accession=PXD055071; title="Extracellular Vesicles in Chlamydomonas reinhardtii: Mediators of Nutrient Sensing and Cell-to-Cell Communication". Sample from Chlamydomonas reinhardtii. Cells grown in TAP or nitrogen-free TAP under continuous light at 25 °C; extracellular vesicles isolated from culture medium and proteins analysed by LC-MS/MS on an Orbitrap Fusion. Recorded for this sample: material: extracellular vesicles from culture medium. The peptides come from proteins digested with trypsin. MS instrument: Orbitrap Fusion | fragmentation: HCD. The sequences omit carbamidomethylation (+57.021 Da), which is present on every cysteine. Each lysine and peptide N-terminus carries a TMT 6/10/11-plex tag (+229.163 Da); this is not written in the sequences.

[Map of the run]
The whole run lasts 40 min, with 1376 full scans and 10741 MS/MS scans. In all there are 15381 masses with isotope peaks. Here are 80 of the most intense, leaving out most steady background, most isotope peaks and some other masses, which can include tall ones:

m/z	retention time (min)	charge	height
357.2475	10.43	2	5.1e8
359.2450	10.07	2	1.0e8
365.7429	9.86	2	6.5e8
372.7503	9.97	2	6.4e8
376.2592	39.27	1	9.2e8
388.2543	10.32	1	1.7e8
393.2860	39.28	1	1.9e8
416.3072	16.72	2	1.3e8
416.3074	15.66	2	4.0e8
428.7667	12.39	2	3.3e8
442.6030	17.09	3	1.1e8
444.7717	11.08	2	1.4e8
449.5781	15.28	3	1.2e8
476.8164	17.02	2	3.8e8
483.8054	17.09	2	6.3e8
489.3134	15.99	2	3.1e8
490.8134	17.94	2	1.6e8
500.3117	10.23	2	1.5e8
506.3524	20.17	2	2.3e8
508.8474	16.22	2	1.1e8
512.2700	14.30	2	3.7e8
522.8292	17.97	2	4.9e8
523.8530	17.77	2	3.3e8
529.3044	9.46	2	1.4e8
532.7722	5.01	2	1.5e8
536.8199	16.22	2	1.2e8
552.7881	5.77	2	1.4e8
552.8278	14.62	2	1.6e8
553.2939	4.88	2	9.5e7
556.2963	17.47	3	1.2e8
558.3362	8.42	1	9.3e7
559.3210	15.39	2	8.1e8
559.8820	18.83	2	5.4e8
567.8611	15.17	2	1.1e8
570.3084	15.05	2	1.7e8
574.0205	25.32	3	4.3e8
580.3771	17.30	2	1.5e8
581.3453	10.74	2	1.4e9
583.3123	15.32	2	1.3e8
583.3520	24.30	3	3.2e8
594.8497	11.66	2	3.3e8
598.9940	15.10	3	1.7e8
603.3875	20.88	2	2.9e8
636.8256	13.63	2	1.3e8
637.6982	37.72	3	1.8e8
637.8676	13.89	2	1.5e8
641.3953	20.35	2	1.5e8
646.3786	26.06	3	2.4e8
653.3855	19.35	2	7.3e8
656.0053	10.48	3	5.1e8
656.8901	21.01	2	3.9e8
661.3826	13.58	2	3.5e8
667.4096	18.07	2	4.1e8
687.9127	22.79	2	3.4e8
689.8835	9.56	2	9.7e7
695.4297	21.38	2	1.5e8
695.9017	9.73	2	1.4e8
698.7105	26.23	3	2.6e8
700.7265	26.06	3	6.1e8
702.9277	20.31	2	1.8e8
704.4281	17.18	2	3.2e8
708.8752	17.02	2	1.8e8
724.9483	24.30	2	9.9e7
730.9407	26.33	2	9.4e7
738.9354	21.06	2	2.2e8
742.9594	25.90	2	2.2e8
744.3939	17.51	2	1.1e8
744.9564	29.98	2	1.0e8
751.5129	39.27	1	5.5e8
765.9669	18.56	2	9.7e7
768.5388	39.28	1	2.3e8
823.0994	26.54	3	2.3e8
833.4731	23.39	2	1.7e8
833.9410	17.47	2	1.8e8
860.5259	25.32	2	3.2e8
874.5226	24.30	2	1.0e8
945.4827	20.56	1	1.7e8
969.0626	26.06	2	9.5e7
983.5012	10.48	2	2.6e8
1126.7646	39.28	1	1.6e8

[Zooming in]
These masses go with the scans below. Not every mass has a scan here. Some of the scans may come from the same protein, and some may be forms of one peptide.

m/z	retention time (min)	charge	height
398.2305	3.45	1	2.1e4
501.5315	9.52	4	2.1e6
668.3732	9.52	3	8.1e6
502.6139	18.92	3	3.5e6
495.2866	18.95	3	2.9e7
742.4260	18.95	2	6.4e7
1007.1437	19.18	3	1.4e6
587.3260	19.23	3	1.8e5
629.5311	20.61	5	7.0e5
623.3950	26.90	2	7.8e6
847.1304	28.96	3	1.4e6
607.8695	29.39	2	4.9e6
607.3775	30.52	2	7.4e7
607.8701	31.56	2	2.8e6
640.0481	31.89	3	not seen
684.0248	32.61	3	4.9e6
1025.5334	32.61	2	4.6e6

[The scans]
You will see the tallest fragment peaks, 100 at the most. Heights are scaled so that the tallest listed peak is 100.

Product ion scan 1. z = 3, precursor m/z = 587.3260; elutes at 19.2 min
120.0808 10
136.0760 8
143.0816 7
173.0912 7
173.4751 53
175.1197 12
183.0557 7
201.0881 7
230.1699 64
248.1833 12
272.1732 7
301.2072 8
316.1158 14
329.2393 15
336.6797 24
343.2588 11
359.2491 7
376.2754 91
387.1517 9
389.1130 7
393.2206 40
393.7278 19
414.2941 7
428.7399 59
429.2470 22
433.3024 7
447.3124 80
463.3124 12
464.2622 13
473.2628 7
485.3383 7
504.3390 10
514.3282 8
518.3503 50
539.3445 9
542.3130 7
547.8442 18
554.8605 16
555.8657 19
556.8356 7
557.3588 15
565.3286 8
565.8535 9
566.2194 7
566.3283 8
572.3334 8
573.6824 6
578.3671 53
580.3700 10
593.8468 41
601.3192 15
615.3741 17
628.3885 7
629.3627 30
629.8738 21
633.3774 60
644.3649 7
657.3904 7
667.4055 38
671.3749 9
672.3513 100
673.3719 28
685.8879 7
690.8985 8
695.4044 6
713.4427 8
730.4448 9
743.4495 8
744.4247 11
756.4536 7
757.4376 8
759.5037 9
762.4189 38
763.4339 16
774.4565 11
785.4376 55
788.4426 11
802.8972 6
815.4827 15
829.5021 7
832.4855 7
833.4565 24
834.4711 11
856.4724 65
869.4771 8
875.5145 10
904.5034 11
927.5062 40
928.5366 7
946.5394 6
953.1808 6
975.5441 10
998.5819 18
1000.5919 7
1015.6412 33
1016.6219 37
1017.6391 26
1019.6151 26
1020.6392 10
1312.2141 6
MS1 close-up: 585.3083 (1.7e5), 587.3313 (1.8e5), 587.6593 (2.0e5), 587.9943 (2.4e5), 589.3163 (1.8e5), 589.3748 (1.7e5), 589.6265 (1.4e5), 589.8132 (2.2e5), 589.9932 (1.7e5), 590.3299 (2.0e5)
Suggested sequence: QN[Deamidated]QALAAAEDAAK (very likely); Q[Deamidated]NQALAAAEDAAK (long shot)
The peaks do not settle the modification site.
From: Polycystin cation channel PKD1/PKD2 domain-containing protein (CHLRE_17g715300v5, A0A2K3CPX6)
Peaks accounted for, assuming the first:
376.2754 → y1+
447.3124 → y2+
518.3503 → y3+
633.3774 → y4+
762.4189 → y5+
833.4565 → y6+
904.5034 → y7+
644.3649 → y11++
601.3192 → b3+
672.3513 → b4+
785.4376 → b5+
856.4724 → b6+
927.5062 → b7+
359.2491 → y1-NH3+
615.3741 → y4-H2O+
757.4376 → a5+
316.1158 → int. AED
387.1517 → int. AAED
230.1699 → cleaved tag

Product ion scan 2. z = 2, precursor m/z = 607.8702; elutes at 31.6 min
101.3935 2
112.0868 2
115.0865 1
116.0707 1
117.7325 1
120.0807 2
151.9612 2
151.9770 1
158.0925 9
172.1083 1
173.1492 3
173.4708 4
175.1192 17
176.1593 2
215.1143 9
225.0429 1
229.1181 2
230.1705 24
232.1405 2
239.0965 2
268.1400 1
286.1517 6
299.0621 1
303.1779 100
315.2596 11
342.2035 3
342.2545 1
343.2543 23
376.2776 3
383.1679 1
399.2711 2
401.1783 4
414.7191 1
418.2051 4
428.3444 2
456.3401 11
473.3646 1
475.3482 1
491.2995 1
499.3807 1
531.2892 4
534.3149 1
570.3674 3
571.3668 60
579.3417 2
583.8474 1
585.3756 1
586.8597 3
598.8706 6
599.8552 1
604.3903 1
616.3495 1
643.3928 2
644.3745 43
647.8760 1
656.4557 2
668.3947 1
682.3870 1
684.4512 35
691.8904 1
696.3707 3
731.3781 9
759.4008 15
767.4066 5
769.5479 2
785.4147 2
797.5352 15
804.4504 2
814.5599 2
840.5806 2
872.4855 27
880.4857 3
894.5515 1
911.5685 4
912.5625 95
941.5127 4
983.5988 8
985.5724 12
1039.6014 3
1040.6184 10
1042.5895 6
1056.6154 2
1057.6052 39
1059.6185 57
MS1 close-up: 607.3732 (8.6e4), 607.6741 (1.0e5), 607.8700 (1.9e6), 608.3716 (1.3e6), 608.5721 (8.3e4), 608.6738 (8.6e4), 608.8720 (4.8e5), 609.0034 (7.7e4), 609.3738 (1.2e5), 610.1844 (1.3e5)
Suggested sequence: LIDLIN[Deamidated]AGR (near certain)
From: Polycystin cation channel PKD1/PKD2 domain-containing protein (CHLRE_17g715300v5, A0A2K3CPX6)
Peaks accounted for:
175.1192 → y1+
232.1405 → y2+
303.1779 → y3+
418.2051 → y4+
531.2892 → y5+
644.3745 → y6+
759.4008 → y7+
872.4855 → y8+
343.2543 → b1+
456.3401 → b2+
571.3668 → b3+
684.4512 → b4+
797.5352 → b5+
912.5625 → b6+
983.5988 → b7+
1040.6184 → b8+
158.0925 → y1-NH3+
215.1143 → y2-NH3+
286.1517 → y3-NH3+
401.1783 → y4-NH3+
894.5515 → b6-H2O+
315.2596 → a1+
428.3444 → a2+
656.4557 → a4+
598.8706 → p-H2O++
229.1181 → int. ID
342.2035 → int. IDL
112.0868 → immonium R-NH3
230.1705 → cleaved tag

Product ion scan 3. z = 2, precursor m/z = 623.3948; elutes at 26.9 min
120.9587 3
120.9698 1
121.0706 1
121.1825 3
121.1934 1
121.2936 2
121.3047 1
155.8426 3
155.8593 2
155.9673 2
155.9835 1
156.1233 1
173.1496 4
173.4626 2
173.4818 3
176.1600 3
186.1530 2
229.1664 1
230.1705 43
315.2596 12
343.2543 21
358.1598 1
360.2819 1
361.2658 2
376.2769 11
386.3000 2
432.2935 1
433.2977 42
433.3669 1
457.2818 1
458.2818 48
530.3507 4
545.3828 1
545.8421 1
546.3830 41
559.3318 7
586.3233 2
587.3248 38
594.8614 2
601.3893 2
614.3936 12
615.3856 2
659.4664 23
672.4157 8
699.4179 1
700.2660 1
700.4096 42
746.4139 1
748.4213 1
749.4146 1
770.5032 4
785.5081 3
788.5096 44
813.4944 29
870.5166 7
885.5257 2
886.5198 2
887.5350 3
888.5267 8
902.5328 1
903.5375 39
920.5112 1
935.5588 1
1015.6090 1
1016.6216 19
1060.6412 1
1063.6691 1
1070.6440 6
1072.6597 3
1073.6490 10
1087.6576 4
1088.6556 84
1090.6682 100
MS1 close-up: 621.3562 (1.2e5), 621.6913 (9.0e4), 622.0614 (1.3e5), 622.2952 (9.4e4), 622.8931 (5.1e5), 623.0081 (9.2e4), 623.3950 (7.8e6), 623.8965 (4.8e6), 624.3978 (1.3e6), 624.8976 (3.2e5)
Suggested sequence: LDEIIGK (near certain)
From: Polycystin cation channel PKD1/PKD2 domain-containing protein (CHLRE_17g715300v5, A0A2K3CPX6)
Peaks accounted for:
376.2769 → y1+
433.2977 → y2+
546.3830 → y3+
659.4664 → y4+
788.5096 → y5+
903.5375 → y6+
343.2543 → b1+
458.2818 → b2+
587.3248 → b3+
700.4096 → b4+
813.4944 → b5+
870.5166 → b6+
770.5032 → y5-H2O+
885.5257 → y6-H2O+
315.2596 → a1+
559.3318 → a3+
672.4157 → a4+
614.3936 → p-H2O++
358.1598 → int. DEI
230.1705 → cleaved tag

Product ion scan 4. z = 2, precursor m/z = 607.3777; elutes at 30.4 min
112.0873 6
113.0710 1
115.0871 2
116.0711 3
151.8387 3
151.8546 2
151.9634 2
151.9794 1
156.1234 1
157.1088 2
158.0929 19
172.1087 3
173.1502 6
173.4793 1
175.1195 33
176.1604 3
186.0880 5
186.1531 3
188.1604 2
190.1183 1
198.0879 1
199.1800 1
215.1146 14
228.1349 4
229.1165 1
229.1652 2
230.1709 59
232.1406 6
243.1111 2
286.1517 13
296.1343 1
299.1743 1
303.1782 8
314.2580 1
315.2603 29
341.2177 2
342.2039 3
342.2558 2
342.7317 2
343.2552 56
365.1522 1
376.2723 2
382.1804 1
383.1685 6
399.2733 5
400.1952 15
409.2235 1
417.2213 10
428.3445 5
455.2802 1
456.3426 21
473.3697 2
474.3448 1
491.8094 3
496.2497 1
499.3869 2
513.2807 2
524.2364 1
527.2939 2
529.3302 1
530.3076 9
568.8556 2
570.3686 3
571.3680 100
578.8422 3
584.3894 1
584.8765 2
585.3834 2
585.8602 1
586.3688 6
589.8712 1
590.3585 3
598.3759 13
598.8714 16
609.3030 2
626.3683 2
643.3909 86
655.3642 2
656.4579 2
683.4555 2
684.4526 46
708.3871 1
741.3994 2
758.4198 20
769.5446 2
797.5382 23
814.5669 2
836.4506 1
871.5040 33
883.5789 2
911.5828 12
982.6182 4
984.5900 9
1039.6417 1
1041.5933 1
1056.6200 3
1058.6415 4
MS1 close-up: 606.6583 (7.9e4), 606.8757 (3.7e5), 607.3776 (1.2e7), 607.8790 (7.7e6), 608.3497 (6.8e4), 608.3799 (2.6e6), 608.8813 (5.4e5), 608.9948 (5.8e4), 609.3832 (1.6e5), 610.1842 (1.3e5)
Compared with scan 2, the neutral mass is about 0.98 Da lighter. Shared peaks include that scan's b1+, b2+, b3+, b4+, b5+, y1+, y2+ and y3+. Shifted by that mass: scan 2's b6+ to 911.5828, b7+ to 982.6182, b8+ to 1039.6417, y4+ to 417.2213, y5+ to 530.3076.
Suggested sequence: LIDLINAGR (near certain)
From: Polycystin cation channel PKD1/PKD2 domain-containing protein (CHLRE_17g715300v5, A0A2K3CPX6)
Peaks accounted for:
175.1195 → y1+
232.1406 → y2+
303.1782 → y3+
417.2213 → y4+
530.3076 → y5+
643.3909 → y6+
758.4198 → y7+
871.5040 → y8+
343.2552 → b1+
456.3426 → b2+
571.3680 → b3+
684.4526 → b4+
797.5382 → b5+
911.5828 → b6+
982.6182 → b7+
1039.6417 → b8+
157.1088 → y1-H2O+
158.0929 → y1-NH3+
215.1146 → y2-NH3+
286.1517 → y3-NH3+
400.1952 → y4-NH3+
513.2807 → y5-NH3+
626.3683 → y6-NH3+
741.3994 → y7-NH3+
315.2603 → a1+
428.3445 → a2+
656.4579 → a4+
769.5446 → a5+
598.3759 → p-H2O++
598.8714 → p-NH3++
186.0880 → int. NA
228.1349 → int. IN
243.1111 → int. NAG
299.1743 → int. INA
341.2177 → int. LIN
342.2039 → int. IDL
112.0873 → immonium R-NH3
230.1709 → cleaved tag

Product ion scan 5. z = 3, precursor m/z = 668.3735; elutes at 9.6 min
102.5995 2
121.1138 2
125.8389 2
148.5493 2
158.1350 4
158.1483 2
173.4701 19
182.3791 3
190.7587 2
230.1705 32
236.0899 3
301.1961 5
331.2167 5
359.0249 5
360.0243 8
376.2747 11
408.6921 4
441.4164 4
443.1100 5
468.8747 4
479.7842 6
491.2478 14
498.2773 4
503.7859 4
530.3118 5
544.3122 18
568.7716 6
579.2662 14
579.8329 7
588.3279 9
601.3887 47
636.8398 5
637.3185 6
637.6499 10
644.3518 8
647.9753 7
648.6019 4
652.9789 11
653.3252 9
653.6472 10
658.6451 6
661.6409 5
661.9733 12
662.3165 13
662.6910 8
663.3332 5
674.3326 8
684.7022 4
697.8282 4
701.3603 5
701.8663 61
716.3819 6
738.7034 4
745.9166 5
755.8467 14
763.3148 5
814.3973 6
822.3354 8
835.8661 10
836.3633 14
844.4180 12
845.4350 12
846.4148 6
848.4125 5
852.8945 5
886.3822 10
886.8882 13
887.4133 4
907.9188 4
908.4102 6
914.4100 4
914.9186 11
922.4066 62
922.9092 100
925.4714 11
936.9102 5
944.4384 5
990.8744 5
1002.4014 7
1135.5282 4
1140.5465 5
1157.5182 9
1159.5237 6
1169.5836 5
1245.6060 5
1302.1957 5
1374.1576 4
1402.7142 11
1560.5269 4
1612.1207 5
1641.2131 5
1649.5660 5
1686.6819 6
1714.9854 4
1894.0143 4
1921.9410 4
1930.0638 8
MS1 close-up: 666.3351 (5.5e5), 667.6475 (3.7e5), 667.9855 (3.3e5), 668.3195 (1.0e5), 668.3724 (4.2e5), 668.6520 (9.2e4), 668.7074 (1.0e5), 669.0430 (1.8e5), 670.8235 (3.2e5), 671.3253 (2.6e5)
Suggested sequence: KNAGEEAEDPQK (toss-up)
From: Polycystin cation channel PKD1/PKD2 domain-containing protein (CHLRE_17g715300v5, A0A2K3CPX6), if the peptide is right
Peaks accounted for:
376.2747 → y1+
601.3887 → y3+
301.1961 → y3++
479.7842 → b5++
544.3122 → b6++
579.8329 → b7++
644.3518 → b8++
1402.7142 → b9+
701.8663 → b9++
662.6910 → p-NH3+++
230.1705 → cleaved tag

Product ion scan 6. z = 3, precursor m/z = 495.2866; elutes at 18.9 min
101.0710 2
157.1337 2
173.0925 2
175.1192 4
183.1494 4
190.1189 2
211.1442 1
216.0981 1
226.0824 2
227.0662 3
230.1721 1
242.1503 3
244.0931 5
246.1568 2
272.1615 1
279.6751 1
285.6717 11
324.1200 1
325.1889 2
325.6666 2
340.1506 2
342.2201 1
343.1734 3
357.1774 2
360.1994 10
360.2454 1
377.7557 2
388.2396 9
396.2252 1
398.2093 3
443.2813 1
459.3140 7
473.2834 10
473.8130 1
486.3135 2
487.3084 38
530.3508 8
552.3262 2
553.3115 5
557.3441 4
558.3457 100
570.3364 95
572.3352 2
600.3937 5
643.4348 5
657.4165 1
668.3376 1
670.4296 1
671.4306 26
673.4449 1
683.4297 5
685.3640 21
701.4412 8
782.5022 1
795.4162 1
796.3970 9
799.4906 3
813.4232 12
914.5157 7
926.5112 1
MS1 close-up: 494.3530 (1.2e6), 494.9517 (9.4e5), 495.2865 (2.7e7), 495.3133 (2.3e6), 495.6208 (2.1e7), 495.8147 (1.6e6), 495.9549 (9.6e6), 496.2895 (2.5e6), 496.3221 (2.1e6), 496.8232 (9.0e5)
Suggested sequence: GTVALQDPINAR (near certain)
From: Polycystin cation channel PKD1/PKD2 domain-containing protein (CHLRE_17g715300v5, A0A2K3CPX6)
Peaks accounted for:
175.1192 → y1+
246.1568 → y2+
360.1994 → y3+
473.2834 → y4+
570.3364 → y5+
285.6717 → y5++
685.3640 → y6+
813.4232 → y7+
926.5112 → y8+
388.2396 → b2+
487.3084 → b3+
558.3457 → b4+
671.4306 → b5+
799.4906 → b6+
914.5157 → b7+
343.1734 → y3-NH3+
553.3115 → y5-NH3+
668.3376 → y6-NH3+
795.4162 → y7-H2O+
796.3970 → y7-NH3+
398.2093 → y7-H2O++
360.2454 → a2+
459.3140 → a3+
530.3508 → a4+
643.4348 → a5+
183.1494 → int. PI-CO
211.1442 → int. PI
216.0981 → int. QD-CO
242.1503 → int. LQ
244.0931 → int. QD
272.1615 → int. TVA
325.1889 → int. PIN
357.1774 → int. LQD
396.2252 → int. PINA
101.0710 → immonium Q
230.1721 → cleaved tag

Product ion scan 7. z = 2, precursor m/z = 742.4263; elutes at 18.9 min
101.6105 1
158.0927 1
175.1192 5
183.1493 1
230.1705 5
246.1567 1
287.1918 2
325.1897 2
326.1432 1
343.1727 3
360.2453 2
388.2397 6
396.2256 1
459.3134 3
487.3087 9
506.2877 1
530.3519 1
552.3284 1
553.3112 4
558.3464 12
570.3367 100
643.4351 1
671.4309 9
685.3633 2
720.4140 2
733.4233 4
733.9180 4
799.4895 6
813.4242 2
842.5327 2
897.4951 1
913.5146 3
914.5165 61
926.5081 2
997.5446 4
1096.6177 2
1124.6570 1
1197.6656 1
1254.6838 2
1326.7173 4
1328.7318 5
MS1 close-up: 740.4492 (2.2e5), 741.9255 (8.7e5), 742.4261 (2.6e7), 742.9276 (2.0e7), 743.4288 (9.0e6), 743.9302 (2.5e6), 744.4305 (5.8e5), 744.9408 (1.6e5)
Same neutral mass as scan 6, in a different charge state and at about the same time. Shared peaks include scan 6's b6+, b7+, y1+, y2+, y5+, y6+, y7+ and y8+.
Suggested sequence: GTVALQDPINAR (near certain)
From: Polycystin cation channel PKD1/PKD2 domain-containing protein (CHLRE_17g715300v5, A0A2K3CPX6)
Peaks accounted for:
175.1192 → y1+
246.1567 → y2+
570.3367 → y5+
685.3633 → y6+
813.4242 → y7+
926.5081 → y8+
997.5446 → y9+
1096.6177 → y10+
1197.6656 → y11+
287.1918 → b1+
388.2397 → b2+
487.3087 → b3+
558.3464 → b4+
671.4309 → b5+
799.4895 → b6+
914.5165 → b7+
1124.6570 → b9+
158.0927 → y1-NH3+
343.1727 → y3-NH3+
553.3112 → y5-NH3+
897.4951 → b7-NH3+
360.2453 → a2+
459.3134 → a3+
530.3519 → a4+
643.4351 → a5+
733.4233 → p-H2O++
733.9180 → p-NH3++
325.1897 → int. PIN
396.2256 → int. PINA
230.1705 → cleaved tag

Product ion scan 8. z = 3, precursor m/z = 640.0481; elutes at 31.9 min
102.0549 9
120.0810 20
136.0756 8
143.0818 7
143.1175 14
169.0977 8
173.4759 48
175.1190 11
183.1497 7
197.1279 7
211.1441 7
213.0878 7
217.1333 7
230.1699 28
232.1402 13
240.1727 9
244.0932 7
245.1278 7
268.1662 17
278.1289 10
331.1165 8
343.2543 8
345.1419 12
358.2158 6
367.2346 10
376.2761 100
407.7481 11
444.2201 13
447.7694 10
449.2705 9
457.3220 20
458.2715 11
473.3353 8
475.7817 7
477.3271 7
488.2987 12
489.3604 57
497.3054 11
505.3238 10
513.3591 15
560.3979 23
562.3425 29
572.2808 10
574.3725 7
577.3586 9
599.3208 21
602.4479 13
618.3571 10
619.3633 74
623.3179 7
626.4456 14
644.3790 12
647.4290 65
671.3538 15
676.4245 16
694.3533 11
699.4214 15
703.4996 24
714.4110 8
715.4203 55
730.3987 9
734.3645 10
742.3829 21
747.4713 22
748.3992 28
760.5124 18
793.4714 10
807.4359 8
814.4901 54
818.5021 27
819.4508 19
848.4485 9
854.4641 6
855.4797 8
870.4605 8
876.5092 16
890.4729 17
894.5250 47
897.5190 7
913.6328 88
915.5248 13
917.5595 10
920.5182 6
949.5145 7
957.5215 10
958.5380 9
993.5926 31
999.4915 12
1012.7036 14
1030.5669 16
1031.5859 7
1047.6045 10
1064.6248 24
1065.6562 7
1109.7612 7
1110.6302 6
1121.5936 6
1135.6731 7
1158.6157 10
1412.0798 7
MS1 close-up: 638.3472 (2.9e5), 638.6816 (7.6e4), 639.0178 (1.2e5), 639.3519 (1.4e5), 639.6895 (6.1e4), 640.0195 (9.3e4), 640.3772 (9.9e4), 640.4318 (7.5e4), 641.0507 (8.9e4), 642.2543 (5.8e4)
Suggested sequence: ALETAVTN[Deamidated]QLSAIK (very likely)
From: Polycystin cation channel PKD1/PKD2 domain-containing protein (CHLRE_17g715300v5, A0A2K3CPX6)
Peaks accounted for:
376.2761 → y1+
489.3604 → y2+
560.3979 → y3+
647.4290 → y4+
760.5124 → y5+
644.3790 → b4+
715.4203 → b5+
814.4901 → b6+
1030.5669 → b8+
1158.6157 → b9+
897.5190 → b7-H2O+
345.1419 → int. TN[Deamidated]Q
102.0549 → immonium E
230.1699 → cleaved tag

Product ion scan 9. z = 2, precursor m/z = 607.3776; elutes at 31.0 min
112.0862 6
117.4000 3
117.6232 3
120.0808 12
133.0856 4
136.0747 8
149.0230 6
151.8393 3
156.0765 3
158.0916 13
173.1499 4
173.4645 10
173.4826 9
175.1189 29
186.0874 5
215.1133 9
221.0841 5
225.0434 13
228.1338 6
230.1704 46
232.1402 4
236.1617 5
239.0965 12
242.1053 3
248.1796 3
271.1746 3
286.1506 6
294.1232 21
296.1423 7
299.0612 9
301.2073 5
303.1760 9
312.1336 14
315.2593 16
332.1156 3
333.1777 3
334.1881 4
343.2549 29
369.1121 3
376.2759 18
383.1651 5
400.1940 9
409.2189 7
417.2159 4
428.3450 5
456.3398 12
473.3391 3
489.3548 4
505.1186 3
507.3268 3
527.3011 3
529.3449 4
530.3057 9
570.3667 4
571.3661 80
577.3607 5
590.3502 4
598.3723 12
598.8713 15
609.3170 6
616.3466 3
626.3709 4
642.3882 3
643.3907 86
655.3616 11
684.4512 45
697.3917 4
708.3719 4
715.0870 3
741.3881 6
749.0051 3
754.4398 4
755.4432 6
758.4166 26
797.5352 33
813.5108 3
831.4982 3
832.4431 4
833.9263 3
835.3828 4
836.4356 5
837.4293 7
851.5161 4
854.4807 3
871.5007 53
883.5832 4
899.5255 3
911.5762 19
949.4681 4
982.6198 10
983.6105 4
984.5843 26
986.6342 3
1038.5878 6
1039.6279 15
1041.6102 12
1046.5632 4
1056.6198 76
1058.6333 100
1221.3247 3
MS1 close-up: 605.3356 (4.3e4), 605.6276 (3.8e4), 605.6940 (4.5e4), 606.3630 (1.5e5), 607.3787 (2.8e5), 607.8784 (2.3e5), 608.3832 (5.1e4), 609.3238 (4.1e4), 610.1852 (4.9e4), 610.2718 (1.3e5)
The same precursor as scan 4. Shared peaks include that scan's y1+, y2+, y3+, y4+, y5+, y6+, y7+ and y8+.
Suggested sequence: LIDLINAGR (near certain)
From: Polycystin cation channel PKD1/PKD2 domain-containing protein (CHLRE_17g715300v5, A0A2K3CPX6)
Peaks accounted for:
175.1189 → y1+
232.1402 → y2+
303.1760 → y3+
417.2159 → y4+
530.3057 → y5+
643.3907 → y6+
758.4166 → y7+
871.5007 → y8+
343.2549 → b1+
456.3398 → b2+
571.3661 → b3+
684.4512 → b4+
797.5352 → b5+
911.5762 → b6+
982.6198 → b7+
1039.6279 → b8+
158.0916 → y1-NH3+
215.1133 → y2-NH3+
286.1506 → y3-NH3+
400.1940 → y4-NH3+
741.3881 → y7-NH3+
854.4807 → y8-NH3+
315.2593 → a1+
428.3450 → a2+
883.5832 → a6+
598.3723 → p-H2O++
598.8713 → p-NH3++
186.0874 → int. NA
228.1338 → int. IN
112.0862 → immonium R-NH3
230.1704 → cleaved tag

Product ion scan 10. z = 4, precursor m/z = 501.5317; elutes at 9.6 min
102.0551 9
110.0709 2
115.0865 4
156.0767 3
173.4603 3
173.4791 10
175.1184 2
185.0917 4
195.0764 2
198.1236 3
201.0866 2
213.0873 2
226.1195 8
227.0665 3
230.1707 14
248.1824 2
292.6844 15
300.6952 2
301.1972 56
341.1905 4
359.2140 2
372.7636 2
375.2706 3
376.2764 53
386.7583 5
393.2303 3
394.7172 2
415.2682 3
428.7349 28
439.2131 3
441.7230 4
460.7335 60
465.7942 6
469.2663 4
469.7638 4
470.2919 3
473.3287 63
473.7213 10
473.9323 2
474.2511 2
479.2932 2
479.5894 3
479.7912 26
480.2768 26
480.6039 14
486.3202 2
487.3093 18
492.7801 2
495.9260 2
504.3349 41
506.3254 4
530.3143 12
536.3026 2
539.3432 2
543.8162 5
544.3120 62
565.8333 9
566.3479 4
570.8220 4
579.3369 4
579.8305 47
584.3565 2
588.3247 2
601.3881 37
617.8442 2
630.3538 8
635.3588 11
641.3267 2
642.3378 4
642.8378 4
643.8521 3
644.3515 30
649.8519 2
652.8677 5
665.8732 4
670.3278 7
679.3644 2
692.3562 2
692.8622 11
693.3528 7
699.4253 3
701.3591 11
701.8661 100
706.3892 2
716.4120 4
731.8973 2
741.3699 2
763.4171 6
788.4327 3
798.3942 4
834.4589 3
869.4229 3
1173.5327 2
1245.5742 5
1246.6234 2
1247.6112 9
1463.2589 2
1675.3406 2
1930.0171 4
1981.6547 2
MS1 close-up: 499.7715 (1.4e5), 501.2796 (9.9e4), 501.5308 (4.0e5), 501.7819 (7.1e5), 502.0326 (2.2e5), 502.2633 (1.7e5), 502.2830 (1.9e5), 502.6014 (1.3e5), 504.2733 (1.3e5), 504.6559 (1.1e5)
Suggested sequence: KNAGEEAEDPQK (near certain)
From: Polycystin cation channel PKD1/PKD2 domain-containing protein (CHLRE_17g715300v5, A0A2K3CPX6)
Peaks accounted for:
376.2764 → y1+
504.3349 → y2+
601.3881 → y3+
301.1972 → y3++
716.4120 → y4+
386.7583 → b3++
415.2682 → b4++
479.7912 → b5++
544.3120 → b6++
579.8305 → b7++
644.3515 → b8++
701.8661 → b9++
487.3093 → y2-NH3+
584.3565 → y3-NH3+
292.6844 → y3-NH3++
570.8220 → b7-H2O++
692.8622 → b9-H2O++
693.3528 → b9-NH3++
185.0917 → int. DP-CO
198.1236 → int. PQ-CO
201.0866 → int. EA
213.0873 → int. DP
226.1195 → int. PQ
102.0551 → immonium E
230.1707 → cleaved tag

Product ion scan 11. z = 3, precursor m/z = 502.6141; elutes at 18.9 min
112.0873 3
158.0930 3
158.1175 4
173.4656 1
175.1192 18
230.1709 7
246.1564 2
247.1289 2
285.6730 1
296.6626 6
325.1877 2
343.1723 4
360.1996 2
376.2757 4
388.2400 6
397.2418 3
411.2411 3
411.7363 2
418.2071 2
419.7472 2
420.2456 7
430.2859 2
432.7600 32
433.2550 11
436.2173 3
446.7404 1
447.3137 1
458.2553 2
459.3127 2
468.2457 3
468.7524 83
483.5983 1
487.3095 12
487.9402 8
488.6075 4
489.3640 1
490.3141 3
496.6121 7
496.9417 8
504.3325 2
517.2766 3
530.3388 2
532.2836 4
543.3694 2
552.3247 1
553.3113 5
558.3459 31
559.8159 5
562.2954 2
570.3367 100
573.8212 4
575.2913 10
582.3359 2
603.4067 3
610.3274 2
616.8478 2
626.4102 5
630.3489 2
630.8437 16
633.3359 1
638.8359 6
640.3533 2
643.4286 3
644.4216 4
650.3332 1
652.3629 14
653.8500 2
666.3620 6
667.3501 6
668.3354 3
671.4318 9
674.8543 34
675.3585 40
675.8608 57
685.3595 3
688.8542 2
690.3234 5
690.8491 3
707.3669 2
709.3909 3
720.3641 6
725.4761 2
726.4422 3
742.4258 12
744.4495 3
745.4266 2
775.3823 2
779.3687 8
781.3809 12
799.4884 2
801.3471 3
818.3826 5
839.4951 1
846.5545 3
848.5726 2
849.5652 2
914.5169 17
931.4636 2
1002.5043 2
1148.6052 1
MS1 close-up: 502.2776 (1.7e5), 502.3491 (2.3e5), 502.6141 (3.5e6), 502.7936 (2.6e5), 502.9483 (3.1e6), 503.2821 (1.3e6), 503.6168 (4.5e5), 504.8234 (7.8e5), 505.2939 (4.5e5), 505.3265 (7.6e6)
Against scan 7, this peptide measures about 21.98 Da heavier. Shared peaks include that scan's b2+, b3+, b4+, b5+, b6+, y1+, y2+ and y5+.
Suggested sequence: GTVALQDPINAR with a sodium ion in place of a proton (+21.982 Da) (unlocalised) (very likely)
From: Polycystin cation channel PKD1/PKD2 domain-containing protein (CHLRE_17g715300v5, A0A2K3CPX6)
Peaks accounted for:
175.1192 → y1+
246.1564 → y2+
360.1996 → y3+
570.3367 → y5+
285.6730 → y5++
418.2071 → y7++
610.3274 → y11++
388.2400 → b2+
487.3095 → b3+
558.3459 → b4+
671.4318 → b5+
799.4884 → b6+
158.0930 → y1-NH3+
343.1723 → y3-NH3+
553.3113 → y5-NH3+
690.3234 → y6-NH3+
818.3826 → y7-NH3+
931.4636 → y8-NH3+
1002.5043 → y9-NH3+
459.3127 → a3+
496.6121 → p-H2O+++
496.9417 → p-NH3+++
325.1877 → int. PIN
112.0873 → immonium R-NH3
230.1709 → cleaved tag

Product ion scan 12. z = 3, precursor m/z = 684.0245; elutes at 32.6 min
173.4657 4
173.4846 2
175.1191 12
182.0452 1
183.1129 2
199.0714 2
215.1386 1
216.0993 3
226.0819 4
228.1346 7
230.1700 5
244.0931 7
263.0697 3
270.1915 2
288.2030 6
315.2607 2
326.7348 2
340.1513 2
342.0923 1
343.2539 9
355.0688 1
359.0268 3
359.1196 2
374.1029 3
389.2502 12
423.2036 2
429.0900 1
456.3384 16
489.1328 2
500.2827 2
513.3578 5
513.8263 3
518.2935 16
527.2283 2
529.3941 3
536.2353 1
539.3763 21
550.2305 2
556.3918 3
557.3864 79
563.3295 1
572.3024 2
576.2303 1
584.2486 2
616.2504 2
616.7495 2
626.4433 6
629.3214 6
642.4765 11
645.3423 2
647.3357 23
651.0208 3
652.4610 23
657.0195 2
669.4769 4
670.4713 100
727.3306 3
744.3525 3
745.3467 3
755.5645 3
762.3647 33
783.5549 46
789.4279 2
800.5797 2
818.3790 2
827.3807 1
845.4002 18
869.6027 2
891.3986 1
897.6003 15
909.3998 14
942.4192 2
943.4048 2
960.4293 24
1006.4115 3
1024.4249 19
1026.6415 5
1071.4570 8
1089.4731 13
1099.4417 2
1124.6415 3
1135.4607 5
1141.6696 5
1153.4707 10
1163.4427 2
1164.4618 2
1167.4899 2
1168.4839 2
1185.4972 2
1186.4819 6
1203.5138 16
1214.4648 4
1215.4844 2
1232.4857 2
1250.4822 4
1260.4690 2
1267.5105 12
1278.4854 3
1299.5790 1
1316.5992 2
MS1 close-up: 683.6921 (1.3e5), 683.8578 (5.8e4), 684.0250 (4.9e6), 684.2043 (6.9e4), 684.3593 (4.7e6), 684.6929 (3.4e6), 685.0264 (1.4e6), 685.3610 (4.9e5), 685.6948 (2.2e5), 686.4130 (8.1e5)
Suggested sequence: LLTILNEDM[Oxidation]DEETLR (near certain)
From: Polycystin cation channel PKD1/PKD2 domain-containing protein (CHLRE_17g715300v5, A0A2K3CPX6)
Peaks accounted for:
175.1191 → y1+
288.2030 → y2+
389.2502 → y3+
518.2935 → y4+
647.3357 → y5+
762.3647 → y6+
909.3998 → y7+
1024.4249 → y8+
1153.4707 → y9+
1267.5105 → y10+
343.2539 → b1+
456.3384 → b2+
557.3864 → b3+
670.4713 → b4+
783.5549 → b5+
897.6003 → b6+
1026.6415 → b7+
1141.6696 → b8+
270.1915 → y2-H2O+
500.2827 → y4-H2O+
629.3214 → y5-H2O+
744.3525 → y6-H2O+
960.4293 → y8-CH4SO+
1006.4115 → y8-H2O+
1089.4731 → y9-CH4SO+
1135.4607 → y9-H2O+
1203.5138 → y10-CH4SO+
1250.4822 → y10-NH3+
1316.5992 → y11-CH4SO+
845.4002 → y14-H2O++
539.3763 → b3-H2O+
652.4610 → b4-H2O+
1124.6415 → b8-NH3+
315.2607 → a1+
529.3941 → a3+
642.4765 → a4+
755.5645 → a5+
869.6027 → a6+
215.1386 → int. LT
216.0993 → int. NE-CO
226.0819 → int. NE-H2O
228.1346 → int. LN
244.0931 → int. NE
263.0697 → int. DM[Oxidation]
359.1196 → int. NED
230.1700 → cleaved tag

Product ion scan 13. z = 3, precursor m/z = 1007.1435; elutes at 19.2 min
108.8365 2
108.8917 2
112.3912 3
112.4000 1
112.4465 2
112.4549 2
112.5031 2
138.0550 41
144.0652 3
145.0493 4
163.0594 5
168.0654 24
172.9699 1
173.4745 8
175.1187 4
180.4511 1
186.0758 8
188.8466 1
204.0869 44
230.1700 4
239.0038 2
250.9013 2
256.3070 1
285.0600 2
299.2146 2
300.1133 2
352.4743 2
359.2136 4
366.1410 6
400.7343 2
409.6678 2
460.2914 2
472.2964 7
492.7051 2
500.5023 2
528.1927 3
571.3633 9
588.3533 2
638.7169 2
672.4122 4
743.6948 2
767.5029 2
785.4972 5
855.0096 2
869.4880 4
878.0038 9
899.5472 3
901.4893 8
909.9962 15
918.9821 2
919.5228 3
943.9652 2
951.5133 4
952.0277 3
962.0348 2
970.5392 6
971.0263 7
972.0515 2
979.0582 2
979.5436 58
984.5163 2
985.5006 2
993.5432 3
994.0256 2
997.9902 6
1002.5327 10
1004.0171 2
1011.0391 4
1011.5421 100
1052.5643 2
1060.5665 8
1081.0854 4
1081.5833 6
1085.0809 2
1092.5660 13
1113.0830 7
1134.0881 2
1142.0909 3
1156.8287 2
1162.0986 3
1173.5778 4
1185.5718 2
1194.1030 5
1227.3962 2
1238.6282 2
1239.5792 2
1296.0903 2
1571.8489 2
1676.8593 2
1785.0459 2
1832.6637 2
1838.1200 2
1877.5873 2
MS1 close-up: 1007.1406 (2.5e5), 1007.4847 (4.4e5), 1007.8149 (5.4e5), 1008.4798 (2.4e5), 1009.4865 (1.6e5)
Suggested sequence: ELVTINM[Oxidation]ANQTALR plus an N-glycan near 1200 Da; its composition is open (very likely)
From: Polycystin cation channel PKD1/PKD2 domain-containing protein (CHLRE_17g715300v5, A0A2K3CPX6)
Peaks accounted for:
175.1187 → y1+
460.2914 → y4+
588.3533 → y5+
359.2136 → b1+
472.2964 → b2+
571.3633 → b3+
672.4122 → b4+
785.4972 → b5+
899.5472 → b6+
138.0550 → oxonium HexNAc fragment
144.0652 → oxonium HexNAc fragment
168.0654 → oxonium HexNAc-2H2O
186.0758 → oxonium HexNAc-H2O
204.0869 → oxonium HexNAc
366.1410 → oxonium HexHexNAc
528.1927 → oxonium Hex2HexNAc
909.9962 → Y0++
1011.5421 → Y1++
1113.0830 → Y2++
1194.1030 → Y3++
230.1700 → cleaved tag

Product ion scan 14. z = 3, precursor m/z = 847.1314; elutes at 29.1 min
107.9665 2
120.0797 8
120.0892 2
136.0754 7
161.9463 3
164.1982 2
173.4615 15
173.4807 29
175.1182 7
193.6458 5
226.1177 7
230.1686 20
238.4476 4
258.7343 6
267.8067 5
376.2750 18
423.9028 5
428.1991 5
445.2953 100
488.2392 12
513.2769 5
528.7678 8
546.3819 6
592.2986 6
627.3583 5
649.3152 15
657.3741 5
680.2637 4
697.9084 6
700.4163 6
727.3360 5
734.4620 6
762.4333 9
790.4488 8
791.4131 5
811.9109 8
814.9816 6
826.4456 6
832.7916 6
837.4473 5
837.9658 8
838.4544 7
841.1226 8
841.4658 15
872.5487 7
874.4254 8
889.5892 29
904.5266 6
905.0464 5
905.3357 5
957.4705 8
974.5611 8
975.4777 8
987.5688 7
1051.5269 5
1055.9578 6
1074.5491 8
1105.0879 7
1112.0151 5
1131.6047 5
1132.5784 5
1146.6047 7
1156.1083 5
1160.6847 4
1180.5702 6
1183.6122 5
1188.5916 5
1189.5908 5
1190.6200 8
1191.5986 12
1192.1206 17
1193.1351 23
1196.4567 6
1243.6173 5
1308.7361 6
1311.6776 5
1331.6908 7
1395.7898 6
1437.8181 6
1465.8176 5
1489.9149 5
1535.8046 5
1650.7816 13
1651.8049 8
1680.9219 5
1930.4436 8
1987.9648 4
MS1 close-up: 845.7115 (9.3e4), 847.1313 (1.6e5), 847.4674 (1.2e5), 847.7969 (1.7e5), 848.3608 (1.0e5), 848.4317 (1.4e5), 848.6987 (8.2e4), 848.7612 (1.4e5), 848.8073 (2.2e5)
Suggested sequence: TCTGPQTVASFGVDPIFKR (near certain)
From: Polycystin cation channel PKD1/PKD2 domain-containing protein (CHLRE_17g715300v5, A0A2K3CPX6)
Peaks accounted for:
175.1182 → y1+
889.5892 → y5+
445.2953 → y5++
1160.6847 → y8+
697.9084 → y10++
1465.8176 → y11+
974.5611 → y16++
1105.0879 → y18++
592.2986 → b3+
649.3152 → b4+
874.4254 → b6+
975.4777 → b7+
1074.5491 → b8+
1650.7816 → b14+
872.5487 → y5-NH3+
987.5688 → y6-NH3+
957.4705 → b7-H2O+
841.1226 → p-H2O+++
841.4658 → p-NH3+++
120.0797 → immonium F
230.1686 → cleaved tag

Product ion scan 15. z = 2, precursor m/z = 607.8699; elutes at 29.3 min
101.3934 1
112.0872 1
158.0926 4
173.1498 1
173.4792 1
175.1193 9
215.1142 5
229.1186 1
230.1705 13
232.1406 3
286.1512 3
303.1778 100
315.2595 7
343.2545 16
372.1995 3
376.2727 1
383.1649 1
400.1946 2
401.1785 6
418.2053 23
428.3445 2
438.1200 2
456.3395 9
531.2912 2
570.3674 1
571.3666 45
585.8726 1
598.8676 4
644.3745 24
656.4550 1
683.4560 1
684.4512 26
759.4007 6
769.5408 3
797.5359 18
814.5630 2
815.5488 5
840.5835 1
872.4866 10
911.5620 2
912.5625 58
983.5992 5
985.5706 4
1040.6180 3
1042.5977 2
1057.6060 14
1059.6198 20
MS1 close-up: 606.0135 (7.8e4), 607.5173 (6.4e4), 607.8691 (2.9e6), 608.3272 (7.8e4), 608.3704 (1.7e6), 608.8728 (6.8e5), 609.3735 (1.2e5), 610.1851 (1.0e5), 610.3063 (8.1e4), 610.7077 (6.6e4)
Same precursor as scan 2, but 2 min earlier. Shared peaks include that scan's y1+, y2+, y3+, y4+, y5+, y6+, y7+ and y8+.
Suggested sequence: LIDLIN[Deamidated]AGR (near certain)
From: Polycystin cation channel PKD1/PKD2 domain-containing protein (CHLRE_17g715300v5, A0A2K3CPX6)
Peaks accounted for:
175.1193 → y1+
232.1406 → y2+
303.1778 → y3+
418.2053 → y4+
531.2912 → y5+
644.3745 → y6+
759.4007 → y7+
872.4866 → y8+
343.2545 → b1+
456.3395 → b2+
571.3666 → b3+
684.4512 → b4+
797.5359 → b5+
912.5625 → b6+
983.5992 → b7+
1040.6180 → b8+
158.0926 → y1-NH3+
215.1142 → y2-NH3+
286.1512 → y3-NH3+
400.1946 → y4-H2O+
401.1785 → y4-NH3+
315.2595 → a1+
428.3445 → a2+
656.4550 → a4+
769.5408 → a5+
598.8676 → p-H2O++
229.1186 → int. ID
112.0872 → immonium R-NH3
230.1705 → cleaved tag

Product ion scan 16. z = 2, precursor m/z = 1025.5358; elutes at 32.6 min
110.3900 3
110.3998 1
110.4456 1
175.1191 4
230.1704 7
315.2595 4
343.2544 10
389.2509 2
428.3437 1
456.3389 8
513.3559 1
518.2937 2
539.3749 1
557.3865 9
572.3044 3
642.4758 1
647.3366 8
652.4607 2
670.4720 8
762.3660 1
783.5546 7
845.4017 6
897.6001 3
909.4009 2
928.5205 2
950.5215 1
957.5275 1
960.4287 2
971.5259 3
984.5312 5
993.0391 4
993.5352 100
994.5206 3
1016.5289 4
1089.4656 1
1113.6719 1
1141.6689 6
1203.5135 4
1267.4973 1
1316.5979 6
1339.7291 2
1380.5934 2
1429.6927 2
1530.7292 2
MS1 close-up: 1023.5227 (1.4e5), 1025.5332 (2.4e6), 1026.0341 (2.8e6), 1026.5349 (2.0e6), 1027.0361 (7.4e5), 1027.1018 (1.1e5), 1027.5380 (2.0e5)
The same neutral mass as scan 12, in a different charge state and at about the same time. The peaks in common include scan 12's b6+, b8+, y1+, y3+, y4+, y5+, y6+ and y7+.
Suggested sequence: LLTILNEDM[Oxidation]DEETLR (near certain)
From: Polycystin cation channel PKD1/PKD2 domain-containing protein (CHLRE_17g715300v5, A0A2K3CPX6)
Peaks accounted for:
175.1191 → y1+
389.2509 → y3+
518.2937 → y4+
647.3366 → y5+
762.3660 → y6+
909.4009 → y7+
1380.5934 → y11+
343.2544 → b1+
456.3389 → b2+
557.3865 → b3+
670.4720 → b4+
783.5546 → b5+
897.6001 → b6+
1141.6689 → b8+
960.4287 → y8-CH4SO+
1089.4656 → y9-CH4SO+
1203.5135 → y10-CH4SO+
1316.5979 → y11-CH4SO+
1530.7292 → y13-CH4SO+
845.4017 → y14-H2O++
539.3749 → b3-H2O+
652.4607 → b4-H2O+
1339.7291 → b10-CH4SO+
315.2595 → a1+
428.3437 → a2+
642.4758 → a4+
1113.6719 → a8+
993.5352 → p-CH4SO++
1016.5289 → p-H2O++
230.1704 → cleaved tag

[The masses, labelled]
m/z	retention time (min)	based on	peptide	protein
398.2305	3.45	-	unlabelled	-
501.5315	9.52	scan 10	KNAGEEAEDPQK	Polycystin cation channel PKD1/PKD2 domain-containing protein (A0A2K3CPX6)
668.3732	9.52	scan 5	KNAGEEAEDPQK (only a guess)	Polycystin cation channel PKD1/PKD2 domain-containing protein (A0A2K3CPX6), if the peptide is right
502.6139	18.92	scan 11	GTVALQDPINAR with a sodium ion in place of a proton (+21.982 Da) (unlocalised)	Polycystin cation channel PKD1/PKD2 domain-containing protein (A0A2K3CPX6)
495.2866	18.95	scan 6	GTVALQDPINAR	Polycystin cation channel PKD1/PKD2 domain-containing protein (A0A2K3CPX6)
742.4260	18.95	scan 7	GTVALQDPINAR	Polycystin cation channel PKD1/PKD2 domain-containing protein (A0A2K3CPX6)
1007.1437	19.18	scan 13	ELVTINM[Oxidation]ANQTALR carrying about 1200 Da of N-glycan of unsettled composition	Polycystin cation channel PKD1/PKD2 domain-containing protein (A0A2K3CPX6)
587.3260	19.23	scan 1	QN[Deamidated]QALAAAEDAAK (site uncertain)	Polycystin cation channel PKD1/PKD2 domain-containing protein (A0A2K3CPX6)
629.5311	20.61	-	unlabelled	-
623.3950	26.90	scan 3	LDEIIGK	Polycystin cation channel PKD1/PKD2 domain-containing protein (A0A2K3CPX6)
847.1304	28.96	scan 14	TCTGPQTVASFGVDPIFKR	Polycystin cation channel PKD1/PKD2 domain-containing protein (A0A2K3CPX6)
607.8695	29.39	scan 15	LIDLIN[Deamidated]AGR	Polycystin cation channel PKD1/PKD2 domain-containing protein (A0A2K3CPX6)
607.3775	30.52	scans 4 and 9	LIDLINAGR	Polycystin cation channel PKD1/PKD2 domain-containing protein (A0A2K3CPX6)
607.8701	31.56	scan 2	LIDLIN[Deamidated]AGR	Polycystin cation channel PKD1/PKD2 domain-containing protein (A0A2K3CPX6)
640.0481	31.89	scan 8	ALETAVTN[Deamidated]QLSAIK	Polycystin cation channel PKD1/PKD2 domain-containing protein (A0A2K3CPX6)
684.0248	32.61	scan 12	LLTILNEDM[Oxidation]DEETLR	Polycystin cation channel PKD1/PKD2 domain-containing protein (A0A2K3CPX6)
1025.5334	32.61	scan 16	LLTILNEDM[Oxidation]DEETLR	Polycystin cation channel PKD1/PKD2 domain-containing protein (A0A2K3CPX6)

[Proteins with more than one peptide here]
- Scans 1, 2, 3, 4, 6, 7, 8, 9, 10, 11, 12, 13, 14, 15 and 16: 9 peptides of Polycystin cation channel PKD1/PKD2 domain-containing protein (CHLRE_17g715300v5, A0A2K3CPX6). These scans cover residues 18-29, 412-425, 495-506, 821-829, 843-862, 880-893, 992-1010 and 1481-1495 of its 1644 residues. Scan 5 may belong here too.